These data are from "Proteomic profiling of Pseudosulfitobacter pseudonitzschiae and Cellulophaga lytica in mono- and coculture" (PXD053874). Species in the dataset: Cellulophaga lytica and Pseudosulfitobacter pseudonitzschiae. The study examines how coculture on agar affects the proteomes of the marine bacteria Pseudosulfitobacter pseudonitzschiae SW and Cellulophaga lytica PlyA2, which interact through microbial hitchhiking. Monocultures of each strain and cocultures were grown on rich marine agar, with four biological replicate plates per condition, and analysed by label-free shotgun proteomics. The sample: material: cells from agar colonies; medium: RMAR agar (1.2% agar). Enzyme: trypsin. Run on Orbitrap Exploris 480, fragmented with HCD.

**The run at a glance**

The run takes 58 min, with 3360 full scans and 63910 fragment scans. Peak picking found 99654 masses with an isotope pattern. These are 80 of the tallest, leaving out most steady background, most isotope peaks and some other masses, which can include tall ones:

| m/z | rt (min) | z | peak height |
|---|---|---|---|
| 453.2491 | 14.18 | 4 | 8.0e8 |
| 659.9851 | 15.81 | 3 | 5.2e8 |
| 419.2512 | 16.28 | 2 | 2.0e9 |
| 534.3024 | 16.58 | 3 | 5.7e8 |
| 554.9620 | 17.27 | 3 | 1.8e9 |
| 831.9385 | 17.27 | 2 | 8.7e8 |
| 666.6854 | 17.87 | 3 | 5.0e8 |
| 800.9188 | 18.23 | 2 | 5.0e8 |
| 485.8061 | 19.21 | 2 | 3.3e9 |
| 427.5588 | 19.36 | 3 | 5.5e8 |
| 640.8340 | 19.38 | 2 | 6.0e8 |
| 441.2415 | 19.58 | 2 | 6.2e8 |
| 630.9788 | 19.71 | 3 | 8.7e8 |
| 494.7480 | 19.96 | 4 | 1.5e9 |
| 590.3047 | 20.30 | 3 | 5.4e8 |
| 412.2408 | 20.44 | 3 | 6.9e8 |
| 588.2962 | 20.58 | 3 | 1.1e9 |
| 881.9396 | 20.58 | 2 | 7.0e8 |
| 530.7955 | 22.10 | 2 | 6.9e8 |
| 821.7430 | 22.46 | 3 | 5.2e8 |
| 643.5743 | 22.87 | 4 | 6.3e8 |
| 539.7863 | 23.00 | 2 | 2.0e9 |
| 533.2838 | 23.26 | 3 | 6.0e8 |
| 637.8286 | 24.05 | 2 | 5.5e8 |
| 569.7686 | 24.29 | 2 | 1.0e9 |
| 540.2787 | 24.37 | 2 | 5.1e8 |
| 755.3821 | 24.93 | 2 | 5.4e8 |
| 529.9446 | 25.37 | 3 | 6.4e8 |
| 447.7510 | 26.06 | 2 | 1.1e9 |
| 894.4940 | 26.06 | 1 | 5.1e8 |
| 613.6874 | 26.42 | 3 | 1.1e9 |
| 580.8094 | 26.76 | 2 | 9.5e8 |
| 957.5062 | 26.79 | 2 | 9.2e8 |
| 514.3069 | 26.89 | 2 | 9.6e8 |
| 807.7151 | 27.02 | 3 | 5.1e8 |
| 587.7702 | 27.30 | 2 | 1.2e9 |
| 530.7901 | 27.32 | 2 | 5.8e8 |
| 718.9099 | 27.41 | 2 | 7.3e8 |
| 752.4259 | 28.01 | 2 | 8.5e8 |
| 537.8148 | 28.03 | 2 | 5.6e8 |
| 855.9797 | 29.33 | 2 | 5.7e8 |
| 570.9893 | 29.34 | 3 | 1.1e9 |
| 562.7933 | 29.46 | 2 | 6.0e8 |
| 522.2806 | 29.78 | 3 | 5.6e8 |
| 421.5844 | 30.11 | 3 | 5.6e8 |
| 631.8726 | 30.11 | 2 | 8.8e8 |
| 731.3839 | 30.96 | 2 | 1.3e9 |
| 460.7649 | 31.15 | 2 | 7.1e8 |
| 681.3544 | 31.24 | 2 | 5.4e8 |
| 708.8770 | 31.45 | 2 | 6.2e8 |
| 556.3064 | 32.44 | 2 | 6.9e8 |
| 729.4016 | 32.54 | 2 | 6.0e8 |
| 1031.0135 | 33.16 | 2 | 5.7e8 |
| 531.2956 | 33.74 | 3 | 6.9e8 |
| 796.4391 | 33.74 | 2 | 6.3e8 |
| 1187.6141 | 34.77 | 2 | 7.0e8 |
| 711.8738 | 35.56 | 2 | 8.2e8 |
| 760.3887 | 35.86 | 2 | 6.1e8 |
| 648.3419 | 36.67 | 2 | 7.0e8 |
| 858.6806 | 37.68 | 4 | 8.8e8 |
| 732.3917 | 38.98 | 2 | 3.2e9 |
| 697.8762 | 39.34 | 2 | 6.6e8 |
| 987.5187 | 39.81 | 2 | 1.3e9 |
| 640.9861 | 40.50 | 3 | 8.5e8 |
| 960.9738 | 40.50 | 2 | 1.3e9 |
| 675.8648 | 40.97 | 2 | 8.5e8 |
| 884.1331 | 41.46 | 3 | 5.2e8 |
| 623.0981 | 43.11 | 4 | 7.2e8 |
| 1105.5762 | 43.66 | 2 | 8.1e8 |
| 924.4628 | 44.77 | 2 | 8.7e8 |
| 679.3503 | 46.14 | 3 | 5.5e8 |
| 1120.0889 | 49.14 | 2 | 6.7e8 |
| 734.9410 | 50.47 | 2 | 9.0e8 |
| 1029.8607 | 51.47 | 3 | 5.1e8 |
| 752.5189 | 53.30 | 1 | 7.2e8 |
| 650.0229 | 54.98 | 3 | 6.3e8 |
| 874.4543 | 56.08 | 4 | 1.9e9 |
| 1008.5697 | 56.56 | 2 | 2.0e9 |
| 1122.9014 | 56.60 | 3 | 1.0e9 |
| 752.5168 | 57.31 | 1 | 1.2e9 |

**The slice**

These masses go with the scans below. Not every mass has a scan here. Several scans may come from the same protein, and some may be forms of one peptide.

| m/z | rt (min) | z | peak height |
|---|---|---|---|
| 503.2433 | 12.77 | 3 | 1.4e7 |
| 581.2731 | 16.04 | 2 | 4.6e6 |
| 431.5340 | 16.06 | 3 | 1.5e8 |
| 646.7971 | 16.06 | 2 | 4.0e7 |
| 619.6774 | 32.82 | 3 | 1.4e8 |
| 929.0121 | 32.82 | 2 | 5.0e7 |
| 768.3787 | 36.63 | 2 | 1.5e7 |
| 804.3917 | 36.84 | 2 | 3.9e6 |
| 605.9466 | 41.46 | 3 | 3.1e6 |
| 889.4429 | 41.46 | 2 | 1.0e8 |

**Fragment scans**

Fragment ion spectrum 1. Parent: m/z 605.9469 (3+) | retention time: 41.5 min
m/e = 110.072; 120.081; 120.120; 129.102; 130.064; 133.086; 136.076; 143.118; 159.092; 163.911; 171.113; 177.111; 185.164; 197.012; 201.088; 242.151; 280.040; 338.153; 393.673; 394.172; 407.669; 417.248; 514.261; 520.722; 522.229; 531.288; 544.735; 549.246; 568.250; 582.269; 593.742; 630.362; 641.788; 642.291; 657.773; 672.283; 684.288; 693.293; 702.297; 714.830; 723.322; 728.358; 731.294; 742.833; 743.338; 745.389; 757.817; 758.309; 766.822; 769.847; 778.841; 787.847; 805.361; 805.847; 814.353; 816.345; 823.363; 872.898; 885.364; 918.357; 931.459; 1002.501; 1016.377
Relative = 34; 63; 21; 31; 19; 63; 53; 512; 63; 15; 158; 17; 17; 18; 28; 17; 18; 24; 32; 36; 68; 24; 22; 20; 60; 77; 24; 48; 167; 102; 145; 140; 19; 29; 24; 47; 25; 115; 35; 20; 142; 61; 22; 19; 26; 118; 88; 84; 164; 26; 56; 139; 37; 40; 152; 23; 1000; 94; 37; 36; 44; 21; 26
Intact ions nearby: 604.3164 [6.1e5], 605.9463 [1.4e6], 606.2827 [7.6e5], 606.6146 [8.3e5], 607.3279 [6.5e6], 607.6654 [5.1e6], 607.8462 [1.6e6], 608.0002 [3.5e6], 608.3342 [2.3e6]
Plausible peptides:
1. AVAEYLEAWDVNREI with a calcium ion in place of two protons (+37.947 Da) (unlocalised): fairly confident
Source protein: Dihydrolipoamide acetyltransferase component of pyruvate dehydrogenase complex (Celly_0487, F0R9Z3)
Peak annotations:
417.248  y3
531.288  y4
630.362  y5
745.389  y6
931.459  y7
1002.501  y8
641.788  y10 2+
723.322  y11 2+
787.847  y12 2+
823.363  y13 2+
549.246  y13 3+
872.898  y14 2+
582.269  y14 3+
171.113  b2
242.151  b3
885.364  b8
514.261  y4-NH3
728.358  y6-NH3
778.841  y12-H2O 2+
814.353  y13-H2O 2+
769.847  b13-NH3 2+
143.118  a2
201.088  AE internal
136.076  imm Y
159.092  imm W
642.291  y10 2+ M+1

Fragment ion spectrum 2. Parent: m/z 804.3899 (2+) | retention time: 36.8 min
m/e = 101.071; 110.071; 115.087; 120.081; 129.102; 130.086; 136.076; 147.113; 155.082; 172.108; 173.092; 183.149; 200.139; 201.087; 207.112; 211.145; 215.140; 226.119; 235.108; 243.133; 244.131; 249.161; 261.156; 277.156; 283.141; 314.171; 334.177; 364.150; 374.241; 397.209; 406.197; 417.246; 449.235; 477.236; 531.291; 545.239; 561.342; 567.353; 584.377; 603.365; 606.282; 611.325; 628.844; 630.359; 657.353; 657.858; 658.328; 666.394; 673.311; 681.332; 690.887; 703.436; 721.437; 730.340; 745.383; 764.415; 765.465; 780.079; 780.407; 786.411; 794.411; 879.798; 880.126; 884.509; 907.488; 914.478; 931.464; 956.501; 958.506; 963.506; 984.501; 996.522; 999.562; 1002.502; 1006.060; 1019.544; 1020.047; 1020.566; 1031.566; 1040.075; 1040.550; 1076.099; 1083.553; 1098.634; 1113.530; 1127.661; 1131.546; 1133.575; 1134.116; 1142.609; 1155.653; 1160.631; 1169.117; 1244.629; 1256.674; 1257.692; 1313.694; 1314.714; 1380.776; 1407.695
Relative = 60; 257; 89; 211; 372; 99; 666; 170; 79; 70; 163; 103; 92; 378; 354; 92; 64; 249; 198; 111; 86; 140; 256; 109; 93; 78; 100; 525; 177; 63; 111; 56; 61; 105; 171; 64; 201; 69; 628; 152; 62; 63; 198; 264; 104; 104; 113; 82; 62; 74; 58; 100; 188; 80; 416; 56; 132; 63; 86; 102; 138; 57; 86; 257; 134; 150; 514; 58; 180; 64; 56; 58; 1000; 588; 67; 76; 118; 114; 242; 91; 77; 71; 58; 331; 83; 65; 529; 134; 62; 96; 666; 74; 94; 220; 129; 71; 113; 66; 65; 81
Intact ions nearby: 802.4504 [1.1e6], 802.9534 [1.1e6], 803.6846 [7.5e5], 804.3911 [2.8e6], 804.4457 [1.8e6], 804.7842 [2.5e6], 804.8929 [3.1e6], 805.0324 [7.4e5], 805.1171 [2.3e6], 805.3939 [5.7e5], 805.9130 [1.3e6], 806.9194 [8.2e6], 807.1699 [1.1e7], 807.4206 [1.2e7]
Compared with scan 1, this peptide measures about 208.05 Da lighter. Recurring here: that scan's y3, y4, y5, y6, y7 and y8.
Plausible peptides:
1. AEYLEAWDVNREI: confident
Source protein: Dihydrolipoamide acetyltransferase component of pyruvate dehydrogenase complex (Celly_0487, F0R9Z3)
Peak annotations:
417.246  y3
531.291  y4
630.359  y5
745.383  y6
931.464  y7
1002.502  y8
1131.546  y9
1244.629  y10
1407.695  y11
201.087  b2
364.150  b3
477.236  b4
606.282  b5
243.133  y2-H2O
984.501  y8-H2O
1113.530  y9-H2O
173.092  a2
314.171  LEA internal
406.197  EYL internal
136.076  imm Y

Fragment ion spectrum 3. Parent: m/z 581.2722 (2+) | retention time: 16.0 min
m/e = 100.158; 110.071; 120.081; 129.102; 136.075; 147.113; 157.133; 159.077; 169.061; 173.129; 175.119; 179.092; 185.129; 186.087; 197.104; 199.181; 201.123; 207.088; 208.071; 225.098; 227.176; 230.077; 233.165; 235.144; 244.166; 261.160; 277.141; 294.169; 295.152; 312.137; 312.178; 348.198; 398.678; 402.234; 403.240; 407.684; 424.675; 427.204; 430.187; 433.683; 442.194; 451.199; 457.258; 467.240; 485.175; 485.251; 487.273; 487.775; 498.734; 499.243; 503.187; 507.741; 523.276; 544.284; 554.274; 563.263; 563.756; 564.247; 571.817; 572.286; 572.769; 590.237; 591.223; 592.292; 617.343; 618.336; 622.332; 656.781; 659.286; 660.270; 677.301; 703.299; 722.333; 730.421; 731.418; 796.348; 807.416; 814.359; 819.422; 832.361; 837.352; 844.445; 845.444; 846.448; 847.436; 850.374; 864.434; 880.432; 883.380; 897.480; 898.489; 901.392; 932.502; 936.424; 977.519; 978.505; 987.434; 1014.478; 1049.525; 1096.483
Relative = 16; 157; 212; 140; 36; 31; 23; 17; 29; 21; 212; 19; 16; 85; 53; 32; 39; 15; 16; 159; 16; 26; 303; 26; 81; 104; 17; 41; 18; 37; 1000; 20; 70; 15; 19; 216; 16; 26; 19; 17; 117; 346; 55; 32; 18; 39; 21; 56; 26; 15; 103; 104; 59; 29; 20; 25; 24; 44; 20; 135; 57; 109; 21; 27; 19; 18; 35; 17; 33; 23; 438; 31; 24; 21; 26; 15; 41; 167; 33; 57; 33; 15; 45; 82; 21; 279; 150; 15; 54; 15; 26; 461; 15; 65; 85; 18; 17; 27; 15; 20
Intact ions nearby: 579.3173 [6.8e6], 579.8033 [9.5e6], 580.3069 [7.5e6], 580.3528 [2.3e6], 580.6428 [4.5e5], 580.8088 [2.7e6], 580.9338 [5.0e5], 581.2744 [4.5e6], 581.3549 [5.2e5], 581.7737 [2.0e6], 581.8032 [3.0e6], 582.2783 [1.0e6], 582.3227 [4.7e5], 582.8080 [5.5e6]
Plausible peptides:
1. FLSHSYDHR: fairly confident
Source protein: Dihydrolipoamide acetyltransferase component of pyruvate dehydrogenase complex (Celly_0487, F0R9Z3)
Peak annotations:
175.119  y1
312.178  y2
427.204  y3
677.301  y5
814.359  y6
407.684  y6 2+
901.392  y7
451.199  y7 2+
1014.478  y8
507.741  y8 2+
261.160  b2
485.251  b4
572.286  b5
850.374  b7
987.434  b8
294.169  y2-H2O
295.152  y2-NH3
659.286  y5-H2O
660.270  y5-NH3
796.348  y6-H2O
398.678  y6-H2O 2+
883.380  y7-H2O
442.194  y7-H2O 2+
498.734  y8-H2O 2+
467.240  b4-H2O
554.274  b5-H2O
832.361  b7-H2O
233.165  a2
457.258  a4
572.769  parent-NH3 2+
173.129  LS-CO internal
197.104  SH-CO internal
201.123  LS internal
207.088  SH-H2O internal
225.098  SH internal
503.187  HSYD internal
110.071  imm H
120.081  imm F
136.075  imm Y

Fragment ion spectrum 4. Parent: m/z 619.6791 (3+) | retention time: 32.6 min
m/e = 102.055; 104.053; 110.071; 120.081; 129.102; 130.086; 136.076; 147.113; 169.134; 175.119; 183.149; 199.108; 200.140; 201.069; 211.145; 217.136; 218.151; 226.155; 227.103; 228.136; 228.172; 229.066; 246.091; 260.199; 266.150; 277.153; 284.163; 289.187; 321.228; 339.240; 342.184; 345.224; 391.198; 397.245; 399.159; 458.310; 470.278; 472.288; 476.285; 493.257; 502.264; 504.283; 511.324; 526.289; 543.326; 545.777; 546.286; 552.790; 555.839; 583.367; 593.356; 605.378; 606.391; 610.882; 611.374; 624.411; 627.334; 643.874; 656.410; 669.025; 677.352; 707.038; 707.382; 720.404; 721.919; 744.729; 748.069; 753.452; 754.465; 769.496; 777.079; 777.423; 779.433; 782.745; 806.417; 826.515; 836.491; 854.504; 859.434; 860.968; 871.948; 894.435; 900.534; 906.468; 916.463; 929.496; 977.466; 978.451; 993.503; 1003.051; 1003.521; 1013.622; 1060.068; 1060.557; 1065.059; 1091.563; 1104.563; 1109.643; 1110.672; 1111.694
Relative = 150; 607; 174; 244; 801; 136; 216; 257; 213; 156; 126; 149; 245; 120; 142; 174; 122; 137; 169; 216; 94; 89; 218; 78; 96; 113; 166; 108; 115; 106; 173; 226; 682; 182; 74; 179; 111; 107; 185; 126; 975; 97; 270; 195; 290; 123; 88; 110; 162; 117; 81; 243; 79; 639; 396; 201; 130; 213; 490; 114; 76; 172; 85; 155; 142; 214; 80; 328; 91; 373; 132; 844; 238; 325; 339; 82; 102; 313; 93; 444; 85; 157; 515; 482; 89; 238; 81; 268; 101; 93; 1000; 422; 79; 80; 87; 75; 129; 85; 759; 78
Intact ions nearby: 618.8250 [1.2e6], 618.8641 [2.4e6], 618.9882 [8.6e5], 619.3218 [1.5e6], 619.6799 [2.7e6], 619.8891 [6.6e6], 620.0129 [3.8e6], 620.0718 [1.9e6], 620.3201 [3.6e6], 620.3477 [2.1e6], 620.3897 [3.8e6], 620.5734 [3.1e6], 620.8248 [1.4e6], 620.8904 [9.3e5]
Plausible peptides:
1. KVPSVIETPEGDFIGIR: confident
Source protein: Dihydrolipoamide acetyltransferase component of pyruvate dehydrogenase complex (Celly_0487, F0R9Z3)
Peak annotations:
175.119  y1
345.224  y3
458.310  y4
605.378  y5
720.404  y6
777.423  y7
906.468  y8
1003.521  y9
502.264  y9 2+
1104.563  y10
552.790  y10 2+
228.172  b2
511.324  b5
624.411  b6
753.452  b7
854.504  b8
476.285  b9 2+
493.257  y9-H2O 2+
806.417  y15-H2O 2+
211.145  b2-NH3
606.391  b6-H2O
836.491  b8-H2O
266.150  VPS-H2O internal
284.163  VPS internal
397.245  PSVI internal
526.289  PSVIE internal
627.334  PSVIET internal
102.055  imm E
120.081  imm F
Further peaks fit a co-eluting peptide: KPLMILASLPR/2 at m/z 619.89, with b2 226.155, b3 339.240, b4 470.278, y4 472.288, y5 543.326, b5 583.367, y6 656.410, y7 769.496, y8 900.534, y9 1013.622, y10 1110.672

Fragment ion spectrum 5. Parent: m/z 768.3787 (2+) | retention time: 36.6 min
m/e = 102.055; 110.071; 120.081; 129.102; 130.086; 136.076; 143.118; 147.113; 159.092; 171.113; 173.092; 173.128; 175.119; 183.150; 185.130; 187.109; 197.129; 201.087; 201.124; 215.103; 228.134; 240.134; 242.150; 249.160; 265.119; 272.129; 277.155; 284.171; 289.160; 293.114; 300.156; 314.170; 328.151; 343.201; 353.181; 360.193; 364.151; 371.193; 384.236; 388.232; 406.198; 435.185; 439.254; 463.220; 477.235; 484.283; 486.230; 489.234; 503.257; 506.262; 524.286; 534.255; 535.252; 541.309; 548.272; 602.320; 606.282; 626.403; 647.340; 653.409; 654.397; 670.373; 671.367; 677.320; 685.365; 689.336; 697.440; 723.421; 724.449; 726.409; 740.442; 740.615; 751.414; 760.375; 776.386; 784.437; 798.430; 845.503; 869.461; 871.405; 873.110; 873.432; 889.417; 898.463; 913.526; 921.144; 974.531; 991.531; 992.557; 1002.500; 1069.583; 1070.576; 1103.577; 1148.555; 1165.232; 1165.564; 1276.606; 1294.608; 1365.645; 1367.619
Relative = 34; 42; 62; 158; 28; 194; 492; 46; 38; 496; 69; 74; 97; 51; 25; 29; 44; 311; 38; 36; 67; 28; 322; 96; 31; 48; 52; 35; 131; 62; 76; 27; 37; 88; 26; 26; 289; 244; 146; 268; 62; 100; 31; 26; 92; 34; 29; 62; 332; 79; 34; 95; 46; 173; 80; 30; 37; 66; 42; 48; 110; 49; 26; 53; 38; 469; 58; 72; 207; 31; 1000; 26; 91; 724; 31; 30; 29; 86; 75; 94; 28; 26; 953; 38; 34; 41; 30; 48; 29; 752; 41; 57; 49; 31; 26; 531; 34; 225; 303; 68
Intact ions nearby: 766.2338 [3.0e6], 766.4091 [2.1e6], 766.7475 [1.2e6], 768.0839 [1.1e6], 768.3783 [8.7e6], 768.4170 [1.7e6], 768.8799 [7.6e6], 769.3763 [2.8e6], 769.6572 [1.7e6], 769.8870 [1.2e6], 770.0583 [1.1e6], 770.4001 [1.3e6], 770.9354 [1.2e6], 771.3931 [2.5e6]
Plausible peptides:
1. AVAEYLEAWDVNR: confident
Source protein: Dihydrolipoamide acetyltransferase component of pyruvate dehydrogenase complex (Celly_0487, F0R9Z3)
Peak annotations:
175.119  y1
289.160  y2
388.232  y3
503.257  y4
689.336  y5
760.375  y6
889.417  y7
1002.500  y8
1165.564  y9
1294.608  y10
1365.645  y11
171.113  b2
242.150  b3
371.193  b4
534.255  b5
647.340  b6
776.386  b7
486.230  y4-NH3
871.405  y7-H2O
1276.606  y10-H2O
353.181  b4-H2O
143.118  a2
343.201  a4
506.262  a5
173.092  AE-CO internal
187.109  DV-CO internal
201.087  AE internal
215.103  DV internal
249.160  YL-CO internal
265.119  EY-CO internal
277.155  YL internal
293.114  EY internal
300.156  VAE internal
314.170  LEA internal
364.151  AEY internal
406.198  EYL internal
463.220  VAEY internal
477.235  AEYL internal
102.055  imm E
136.076  imm Y
159.092  imm W

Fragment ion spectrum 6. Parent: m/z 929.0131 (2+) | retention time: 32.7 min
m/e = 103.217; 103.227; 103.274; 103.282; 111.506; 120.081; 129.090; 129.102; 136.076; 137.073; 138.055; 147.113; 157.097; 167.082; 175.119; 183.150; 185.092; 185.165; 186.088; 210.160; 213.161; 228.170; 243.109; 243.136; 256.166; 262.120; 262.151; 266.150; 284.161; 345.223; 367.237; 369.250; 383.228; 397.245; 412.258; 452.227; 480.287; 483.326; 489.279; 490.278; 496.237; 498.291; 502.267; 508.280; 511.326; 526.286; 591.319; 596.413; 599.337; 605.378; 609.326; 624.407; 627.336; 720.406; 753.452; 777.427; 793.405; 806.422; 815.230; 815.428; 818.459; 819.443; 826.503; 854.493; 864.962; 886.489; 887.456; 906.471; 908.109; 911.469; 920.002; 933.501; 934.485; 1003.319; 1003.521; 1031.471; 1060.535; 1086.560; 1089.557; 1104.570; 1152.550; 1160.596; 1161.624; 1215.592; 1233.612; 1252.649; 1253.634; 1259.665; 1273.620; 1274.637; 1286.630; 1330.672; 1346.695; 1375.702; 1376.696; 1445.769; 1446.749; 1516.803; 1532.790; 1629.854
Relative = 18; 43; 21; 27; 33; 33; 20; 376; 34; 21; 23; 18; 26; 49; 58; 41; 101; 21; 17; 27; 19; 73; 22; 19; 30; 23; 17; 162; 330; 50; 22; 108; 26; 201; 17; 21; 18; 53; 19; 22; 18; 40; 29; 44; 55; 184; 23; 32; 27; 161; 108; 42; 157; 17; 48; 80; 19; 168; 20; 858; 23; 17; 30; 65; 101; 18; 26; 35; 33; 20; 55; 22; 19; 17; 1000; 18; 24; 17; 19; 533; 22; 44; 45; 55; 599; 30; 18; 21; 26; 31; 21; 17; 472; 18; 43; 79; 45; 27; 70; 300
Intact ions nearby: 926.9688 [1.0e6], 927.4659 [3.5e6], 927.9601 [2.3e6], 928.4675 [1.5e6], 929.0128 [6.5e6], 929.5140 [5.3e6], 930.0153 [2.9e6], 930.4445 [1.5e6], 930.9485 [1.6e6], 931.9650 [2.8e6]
Same neutral mass as scan 4, in a different charge state and at about the same time. Shared peaks include scan 4's y3, y5, y6, y7, y8, y9, y9 2+ and y10.
Plausible peptides:
1. KVPSVIETPEGDFIGIR: confident
Source protein: Dihydrolipoamide acetyltransferase component of pyruvate dehydrogenase complex (Celly_0487, F0R9Z3)
Peak annotations:
175.119  y1
345.223  y3
605.378  y5
720.406  y6
777.427  y7
906.471  y8
1003.521  y9
502.267  y9 2+
1104.570  y10
1233.612  y11
1346.695  y12
1445.769  y13
1532.790  y14
1629.854  y15
815.428  y15 2+
864.962  y16 2+
228.170  b2
412.258  b4
511.326  b5
624.407  b6
753.452  b7
854.493  b8
1252.649  b12
1086.560  y10-H2O
1215.592  y11-H2O
806.422  y15-H2O 2+
210.160  b2-H2O
483.326  a5
596.413  a6
826.503  a8
920.002  parent-H2O 2+
157.097  PS-CO internal
167.082  PS-H2O internal
185.092  PS internal
185.165  VI-CO internal
213.161  VI internal
243.136  IE internal
266.150  VPS-H2O internal
284.161  VPS internal
383.228  VPSV internal
397.245  PSVI internal
526.286  PSVIE internal
627.336  PSVIET internal
120.081  imm F

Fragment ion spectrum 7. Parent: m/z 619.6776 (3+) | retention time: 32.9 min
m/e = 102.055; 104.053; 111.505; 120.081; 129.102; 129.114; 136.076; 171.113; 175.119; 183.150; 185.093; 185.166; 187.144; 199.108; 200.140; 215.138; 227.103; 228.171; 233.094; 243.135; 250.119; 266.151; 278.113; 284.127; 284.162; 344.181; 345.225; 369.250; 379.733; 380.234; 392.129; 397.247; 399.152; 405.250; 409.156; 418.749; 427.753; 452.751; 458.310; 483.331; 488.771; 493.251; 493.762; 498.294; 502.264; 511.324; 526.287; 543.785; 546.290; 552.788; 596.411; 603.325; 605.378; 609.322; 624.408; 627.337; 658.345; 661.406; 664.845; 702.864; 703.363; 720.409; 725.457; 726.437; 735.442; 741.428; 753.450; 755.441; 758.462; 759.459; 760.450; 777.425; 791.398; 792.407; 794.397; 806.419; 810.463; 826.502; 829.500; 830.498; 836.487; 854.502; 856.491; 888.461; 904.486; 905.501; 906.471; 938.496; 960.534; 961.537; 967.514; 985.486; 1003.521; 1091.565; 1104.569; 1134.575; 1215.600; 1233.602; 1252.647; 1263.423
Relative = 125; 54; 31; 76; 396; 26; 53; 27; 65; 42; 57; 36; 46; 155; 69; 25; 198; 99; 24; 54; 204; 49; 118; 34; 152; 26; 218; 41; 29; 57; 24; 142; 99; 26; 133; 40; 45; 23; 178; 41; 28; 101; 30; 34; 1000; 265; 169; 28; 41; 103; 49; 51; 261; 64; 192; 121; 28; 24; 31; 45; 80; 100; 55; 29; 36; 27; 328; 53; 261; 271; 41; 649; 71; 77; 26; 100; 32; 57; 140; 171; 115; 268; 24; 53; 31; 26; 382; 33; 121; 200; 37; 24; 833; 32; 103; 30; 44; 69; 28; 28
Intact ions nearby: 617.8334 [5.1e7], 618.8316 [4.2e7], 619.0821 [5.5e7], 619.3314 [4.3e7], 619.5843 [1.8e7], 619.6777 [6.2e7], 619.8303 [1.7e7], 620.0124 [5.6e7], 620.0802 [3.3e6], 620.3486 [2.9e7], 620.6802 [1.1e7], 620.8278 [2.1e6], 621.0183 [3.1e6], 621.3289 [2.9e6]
Same neutral mass as scan 6, at another charge and at about the same time. Recurring here: that scan's y5, y6, y7, y8, y9, y9 2+, y10 and y11.
Plausible peptides:
1. KVPSVIETPEGDFIGIR: confident
Source protein: Dihydrolipoamide acetyltransferase component of pyruvate dehydrogenase complex (Celly_0487, F0R9Z3)
Peak annotations:
175.119  y1
345.225  y3
458.310  y4
605.378  y5
720.409  y6
777.425  y7
906.471  y8
1003.521  y9
502.264  y9 2+
1104.569  y10
552.788  y10 2+
1233.602  y11
228.171  b2
511.324  b5
624.408  b6
753.450  b7
854.502  b8
427.753  b8 2+
1252.647  b12
888.461  y8-H2O
543.785  y10-H2O 2+
1215.600  y11-H2O
664.845  y12-H2O 2+
806.419  y15-H2O 2+
735.442  b7-H2O
836.487  b8-H2O
418.749  b8-H2O 2+
483.331  a5
596.411  a6
725.457  a7
826.502  a8
171.113  IG internal
185.093  PS internal
199.108  TP internal
215.138  IE-CO internal
227.103  PE internal
243.135  IE internal
266.151  VPS-H2O internal
284.162  VPS internal
344.181  IET internal
397.247  PSVI internal
399.152  PEGD internal
526.287  PSVIE internal
627.337  PSVIET internal
102.055  imm E
120.081  imm F
129.114  imm R

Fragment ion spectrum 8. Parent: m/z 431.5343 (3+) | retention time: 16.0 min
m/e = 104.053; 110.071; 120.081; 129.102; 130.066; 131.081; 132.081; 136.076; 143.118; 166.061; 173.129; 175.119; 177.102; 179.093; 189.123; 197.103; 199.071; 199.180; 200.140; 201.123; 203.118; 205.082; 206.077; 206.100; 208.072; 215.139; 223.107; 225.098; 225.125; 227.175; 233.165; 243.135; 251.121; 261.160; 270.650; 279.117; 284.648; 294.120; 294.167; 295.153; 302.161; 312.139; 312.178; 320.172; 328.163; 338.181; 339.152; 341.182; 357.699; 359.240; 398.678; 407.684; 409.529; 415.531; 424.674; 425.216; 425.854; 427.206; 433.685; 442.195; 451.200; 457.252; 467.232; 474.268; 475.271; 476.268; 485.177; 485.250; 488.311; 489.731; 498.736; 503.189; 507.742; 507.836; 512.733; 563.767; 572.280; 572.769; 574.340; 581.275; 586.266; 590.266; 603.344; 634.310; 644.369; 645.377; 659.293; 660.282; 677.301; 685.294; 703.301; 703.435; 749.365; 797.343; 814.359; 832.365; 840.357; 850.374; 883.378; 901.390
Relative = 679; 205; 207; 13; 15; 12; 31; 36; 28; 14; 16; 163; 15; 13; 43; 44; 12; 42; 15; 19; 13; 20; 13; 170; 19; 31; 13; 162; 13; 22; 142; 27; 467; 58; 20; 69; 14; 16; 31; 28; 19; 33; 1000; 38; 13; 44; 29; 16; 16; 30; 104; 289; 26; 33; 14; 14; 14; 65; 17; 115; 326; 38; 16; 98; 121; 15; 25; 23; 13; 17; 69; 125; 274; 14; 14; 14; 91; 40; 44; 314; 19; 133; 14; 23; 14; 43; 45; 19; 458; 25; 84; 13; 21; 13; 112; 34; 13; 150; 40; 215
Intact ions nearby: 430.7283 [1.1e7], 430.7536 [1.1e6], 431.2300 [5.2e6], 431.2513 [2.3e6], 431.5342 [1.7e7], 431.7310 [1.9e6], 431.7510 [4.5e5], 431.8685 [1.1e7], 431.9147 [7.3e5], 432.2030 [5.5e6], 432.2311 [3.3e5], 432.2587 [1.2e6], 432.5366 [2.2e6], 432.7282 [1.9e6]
Compared with scan 3, the neutral mass is about 131.05 Da heavier. The two peak together, so the shorter may have broken off the longer in the ion source. Shared peaks include that scan's y2, y3, y5, y6, y6 2+, y7, y7 2+ and y8 2+.
Plausible peptides:
1. MFLSHSYDHR: confident
Source protein: Dihydrolipoamide acetyltransferase component of pyruvate dehydrogenase complex (Celly_0487, F0R9Z3)
Peak annotations:
175.119  y1
312.178  y2
427.206  y3
590.266  y4
677.301  y5
339.152  y5 2+
814.359  y6
407.684  y6 2+
901.390  y7
451.200  y7 2+
507.742  y8 2+
581.275  y9 2+
279.117  b2
294.167  y2-H2O
295.153  y2-NH3
659.293  y5-H2O
398.678  y6-H2O 2+
883.378  y7-H2O
442.195  y7-H2O 2+
498.736  y8-H2O 2+
251.121  a2
425.854  parent-NH3 3+
173.129  LS-CO internal
197.103  SH-CO internal
201.123  LS internal
225.098  SH internal
233.165  FL-CO internal
261.160  FL internal
320.172  LSH-H2O internal
338.181  LSH internal
425.216  LSHS internal
485.250  FLSH internal
503.189  HSYD internal
104.053  imm M
110.071  imm H
120.081  imm F
136.076  imm Y

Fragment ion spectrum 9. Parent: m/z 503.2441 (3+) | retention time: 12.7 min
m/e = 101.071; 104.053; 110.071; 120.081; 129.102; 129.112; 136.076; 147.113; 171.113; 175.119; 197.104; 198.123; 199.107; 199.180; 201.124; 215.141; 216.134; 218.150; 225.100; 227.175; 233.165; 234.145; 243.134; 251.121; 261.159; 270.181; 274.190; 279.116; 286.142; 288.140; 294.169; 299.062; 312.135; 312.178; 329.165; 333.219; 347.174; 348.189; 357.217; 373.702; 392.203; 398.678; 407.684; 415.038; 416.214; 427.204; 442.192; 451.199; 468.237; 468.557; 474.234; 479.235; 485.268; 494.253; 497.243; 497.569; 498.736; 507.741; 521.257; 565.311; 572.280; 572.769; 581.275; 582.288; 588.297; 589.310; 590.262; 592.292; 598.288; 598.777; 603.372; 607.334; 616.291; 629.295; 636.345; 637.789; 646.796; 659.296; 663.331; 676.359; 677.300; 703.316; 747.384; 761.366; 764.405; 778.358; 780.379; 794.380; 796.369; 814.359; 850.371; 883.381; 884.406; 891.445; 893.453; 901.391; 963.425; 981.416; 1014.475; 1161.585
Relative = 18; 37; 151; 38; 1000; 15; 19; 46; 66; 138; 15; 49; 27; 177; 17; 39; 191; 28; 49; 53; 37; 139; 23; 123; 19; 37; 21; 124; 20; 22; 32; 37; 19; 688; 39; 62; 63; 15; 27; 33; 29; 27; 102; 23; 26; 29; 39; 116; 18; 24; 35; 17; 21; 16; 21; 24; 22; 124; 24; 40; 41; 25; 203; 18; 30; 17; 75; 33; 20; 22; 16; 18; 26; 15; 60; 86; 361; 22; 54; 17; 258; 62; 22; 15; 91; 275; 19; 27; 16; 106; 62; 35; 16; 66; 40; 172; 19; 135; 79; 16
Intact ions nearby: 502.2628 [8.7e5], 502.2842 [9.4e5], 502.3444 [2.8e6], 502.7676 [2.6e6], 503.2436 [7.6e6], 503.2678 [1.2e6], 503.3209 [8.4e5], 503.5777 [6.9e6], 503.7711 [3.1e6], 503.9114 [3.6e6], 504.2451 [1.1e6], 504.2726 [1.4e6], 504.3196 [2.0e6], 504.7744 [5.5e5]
Compared with scan 8, the neutral mass is about 215.13 Da heavier. The peaks in common include scan 8's y4, y5, y6, y6 2+, y7, y7 2+, y8 2+ and y9 2+.
Plausible peptides:
1. SKMFLSHSYDHR: confident
Source protein: Dihydrolipoamide acetyltransferase component of pyruvate dehydrogenase complex (Celly_0487, F0R9Z3)
Peak annotations:
175.119  y1
312.178  y2
427.204  y3
590.262  y4
677.300  y5
814.359  y6
407.684  y6 2+
901.391  y7
451.199  y7 2+
1014.475  y8
507.741  y8 2+
581.275  y9 2+
646.796  y10 2+
474.234  y11 3+
216.134  b2
347.174  b3
607.334  b5
416.214  b7 2+
598.777  b10 2+
294.169  y2-H2O
659.296  y5-H2O
398.678  y6-H2O 2+
883.381  y7-H2O
442.192  y7-H2O 2+
498.736  y8-H2O 2+
637.789  y10-H2O 2+
198.123  b2-H2O
199.107  b2-NH3
329.165  b3-H2O
497.243  parent-H2O 3+
497.569  parent-NH3 3+
197.104  SH-CO internal
201.124  LS internal
225.100  SH internal
233.165  FL-CO internal
251.121  MF-CO internal
261.159  FL internal
279.116  MF internal
348.189  FLS internal
392.203  MFL internal
479.235  MFLS internal
104.053  imm M
110.071  imm H
120.081  imm F
129.112  imm R
136.076  imm Y
Further peaks fit a co-eluting peptide: LEQAYVQR/2 at m/z 503.77, with b2 243.134, y4 565.311, y5 636.345, y6 764.405, y7 893.453

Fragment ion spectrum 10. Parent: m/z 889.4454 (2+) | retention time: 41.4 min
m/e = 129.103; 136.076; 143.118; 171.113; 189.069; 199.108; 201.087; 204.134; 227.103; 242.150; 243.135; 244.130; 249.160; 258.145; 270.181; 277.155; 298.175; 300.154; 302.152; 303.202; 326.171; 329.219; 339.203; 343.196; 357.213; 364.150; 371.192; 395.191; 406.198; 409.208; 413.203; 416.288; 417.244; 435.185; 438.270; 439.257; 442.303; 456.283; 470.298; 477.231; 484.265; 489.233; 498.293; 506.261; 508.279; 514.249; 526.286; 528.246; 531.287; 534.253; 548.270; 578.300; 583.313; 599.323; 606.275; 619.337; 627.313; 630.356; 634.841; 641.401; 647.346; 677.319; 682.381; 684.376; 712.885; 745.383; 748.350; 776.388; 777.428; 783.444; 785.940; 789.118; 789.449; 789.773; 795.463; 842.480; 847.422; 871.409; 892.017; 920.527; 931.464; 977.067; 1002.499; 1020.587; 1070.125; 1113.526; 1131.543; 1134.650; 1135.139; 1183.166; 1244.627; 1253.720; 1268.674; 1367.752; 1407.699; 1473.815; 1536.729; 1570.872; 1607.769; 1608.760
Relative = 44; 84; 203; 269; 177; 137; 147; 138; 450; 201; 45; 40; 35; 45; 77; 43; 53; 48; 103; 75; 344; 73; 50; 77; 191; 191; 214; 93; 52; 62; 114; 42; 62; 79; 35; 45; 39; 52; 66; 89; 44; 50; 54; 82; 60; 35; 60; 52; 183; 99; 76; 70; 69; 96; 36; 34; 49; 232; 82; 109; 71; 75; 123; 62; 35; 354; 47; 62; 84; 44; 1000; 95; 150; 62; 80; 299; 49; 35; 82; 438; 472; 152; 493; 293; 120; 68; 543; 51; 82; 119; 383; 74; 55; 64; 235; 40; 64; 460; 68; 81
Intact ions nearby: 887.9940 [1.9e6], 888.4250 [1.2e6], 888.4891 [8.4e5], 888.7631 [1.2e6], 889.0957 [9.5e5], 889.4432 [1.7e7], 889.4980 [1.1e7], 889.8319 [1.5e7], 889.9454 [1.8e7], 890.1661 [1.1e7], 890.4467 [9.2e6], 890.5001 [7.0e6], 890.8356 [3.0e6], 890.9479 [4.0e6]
Relative to scan 1, this peptide measures about 37.94 Da lighter. Shared peaks include scan 1's b2, b3, y3, y4, y5, y6, y7 and y8. Shifted by that mass: scan 1's b8 to 847.422.
Plausible peptides:
1. AVAEYLEAWDVNREI: confident
Source protein: Dihydrolipoamide acetyltransferase component of pyruvate dehydrogenase complex (Celly_0487, F0R9Z3)
Peak annotations:
417.244  y3
531.287  y4
630.356  y5
745.383  y6
931.464  y7
1002.499  y8
1131.543  y9
1244.627  y10
1407.699  y11
1536.729  y12
1607.769  y13
171.113  b2
242.150  b3
371.192  b4
534.253  b5
647.346  b6
776.388  b7
847.422  b8
243.135  y2-H2O
1113.526  y9-H2O
143.118  a2
343.196  a4
506.261  a5
300.154  VAE internal
364.150  AEY internal
406.198  EYL internal
477.231  AEYL internal
136.076  imm Y
1608.760  y13 M+1
Further peaks fit a co-eluting peptide: MGLPEVSLGVIPGYGGTQRLPQLVGK/3 at m/z 889.50, with b2 189.069, y2 204.134, b3 302.152, y3 303.202, y4 416.288, b5 528.246, b6 627.313, y6 641.401, y14 1473.815, y15 1570.872

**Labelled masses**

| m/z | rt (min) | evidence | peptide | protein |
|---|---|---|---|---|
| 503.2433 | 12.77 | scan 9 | SKMFLSHSYDHR | Dihydrolipoamide acetyltransferase component of pyruvate dehydrogenase complex (F0R9Z3) |
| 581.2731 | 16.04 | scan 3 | FLSHSYDHR | Dihydrolipoamide acetyltransferase component of pyruvate dehydrogenase complex (F0R9Z3) |
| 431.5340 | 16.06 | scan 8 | MFLSHSYDHR | Dihydrolipoamide acetyltransferase component of pyruvate dehydrogenase complex (F0R9Z3) |
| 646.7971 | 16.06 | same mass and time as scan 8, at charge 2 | MFLSHSYDHR | Dihydrolipoamide acetyltransferase component of pyruvate dehydrogenase complex (F0R9Z3) |
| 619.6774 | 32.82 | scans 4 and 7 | KVPSVIETPEGDFIGIR | Dihydrolipoamide acetyltransferase component of pyruvate dehydrogenase complex (F0R9Z3) |
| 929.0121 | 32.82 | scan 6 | KVPSVIETPEGDFIGIR | Dihydrolipoamide acetyltransferase component of pyruvate dehydrogenase complex (F0R9Z3) |
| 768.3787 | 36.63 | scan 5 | AVAEYLEAWDVNR | Dihydrolipoamide acetyltransferase component of pyruvate dehydrogenase complex (F0R9Z3) |
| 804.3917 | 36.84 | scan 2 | AEYLEAWDVNREI | Dihydrolipoamide acetyltransferase component of pyruvate dehydrogenase complex (F0R9Z3) |
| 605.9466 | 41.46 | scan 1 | AVAEYLEAWDVNREI with a calcium ion in place of two protons (+37.947 Da) (unlocalised) | Dihydrolipoamide acetyltransferase component of pyruvate dehydrogenase complex (F0R9Z3) |
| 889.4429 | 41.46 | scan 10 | AVAEYLEAWDVNREI | Dihydrolipoamide acetyltransferase component of pyruvate dehydrogenase complex (F0R9Z3) |

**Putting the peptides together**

- Scans 1, 2, 3, 4, 5, 6, 7, 8, 9 and 10: 7 peptides of Dihydrolipoamide acetyltransferase component of pyruvate dehydrogenase complex (Celly_0487, F0R9Z3). These scans cover residues 392-420 and 433-447 of its 447 residues.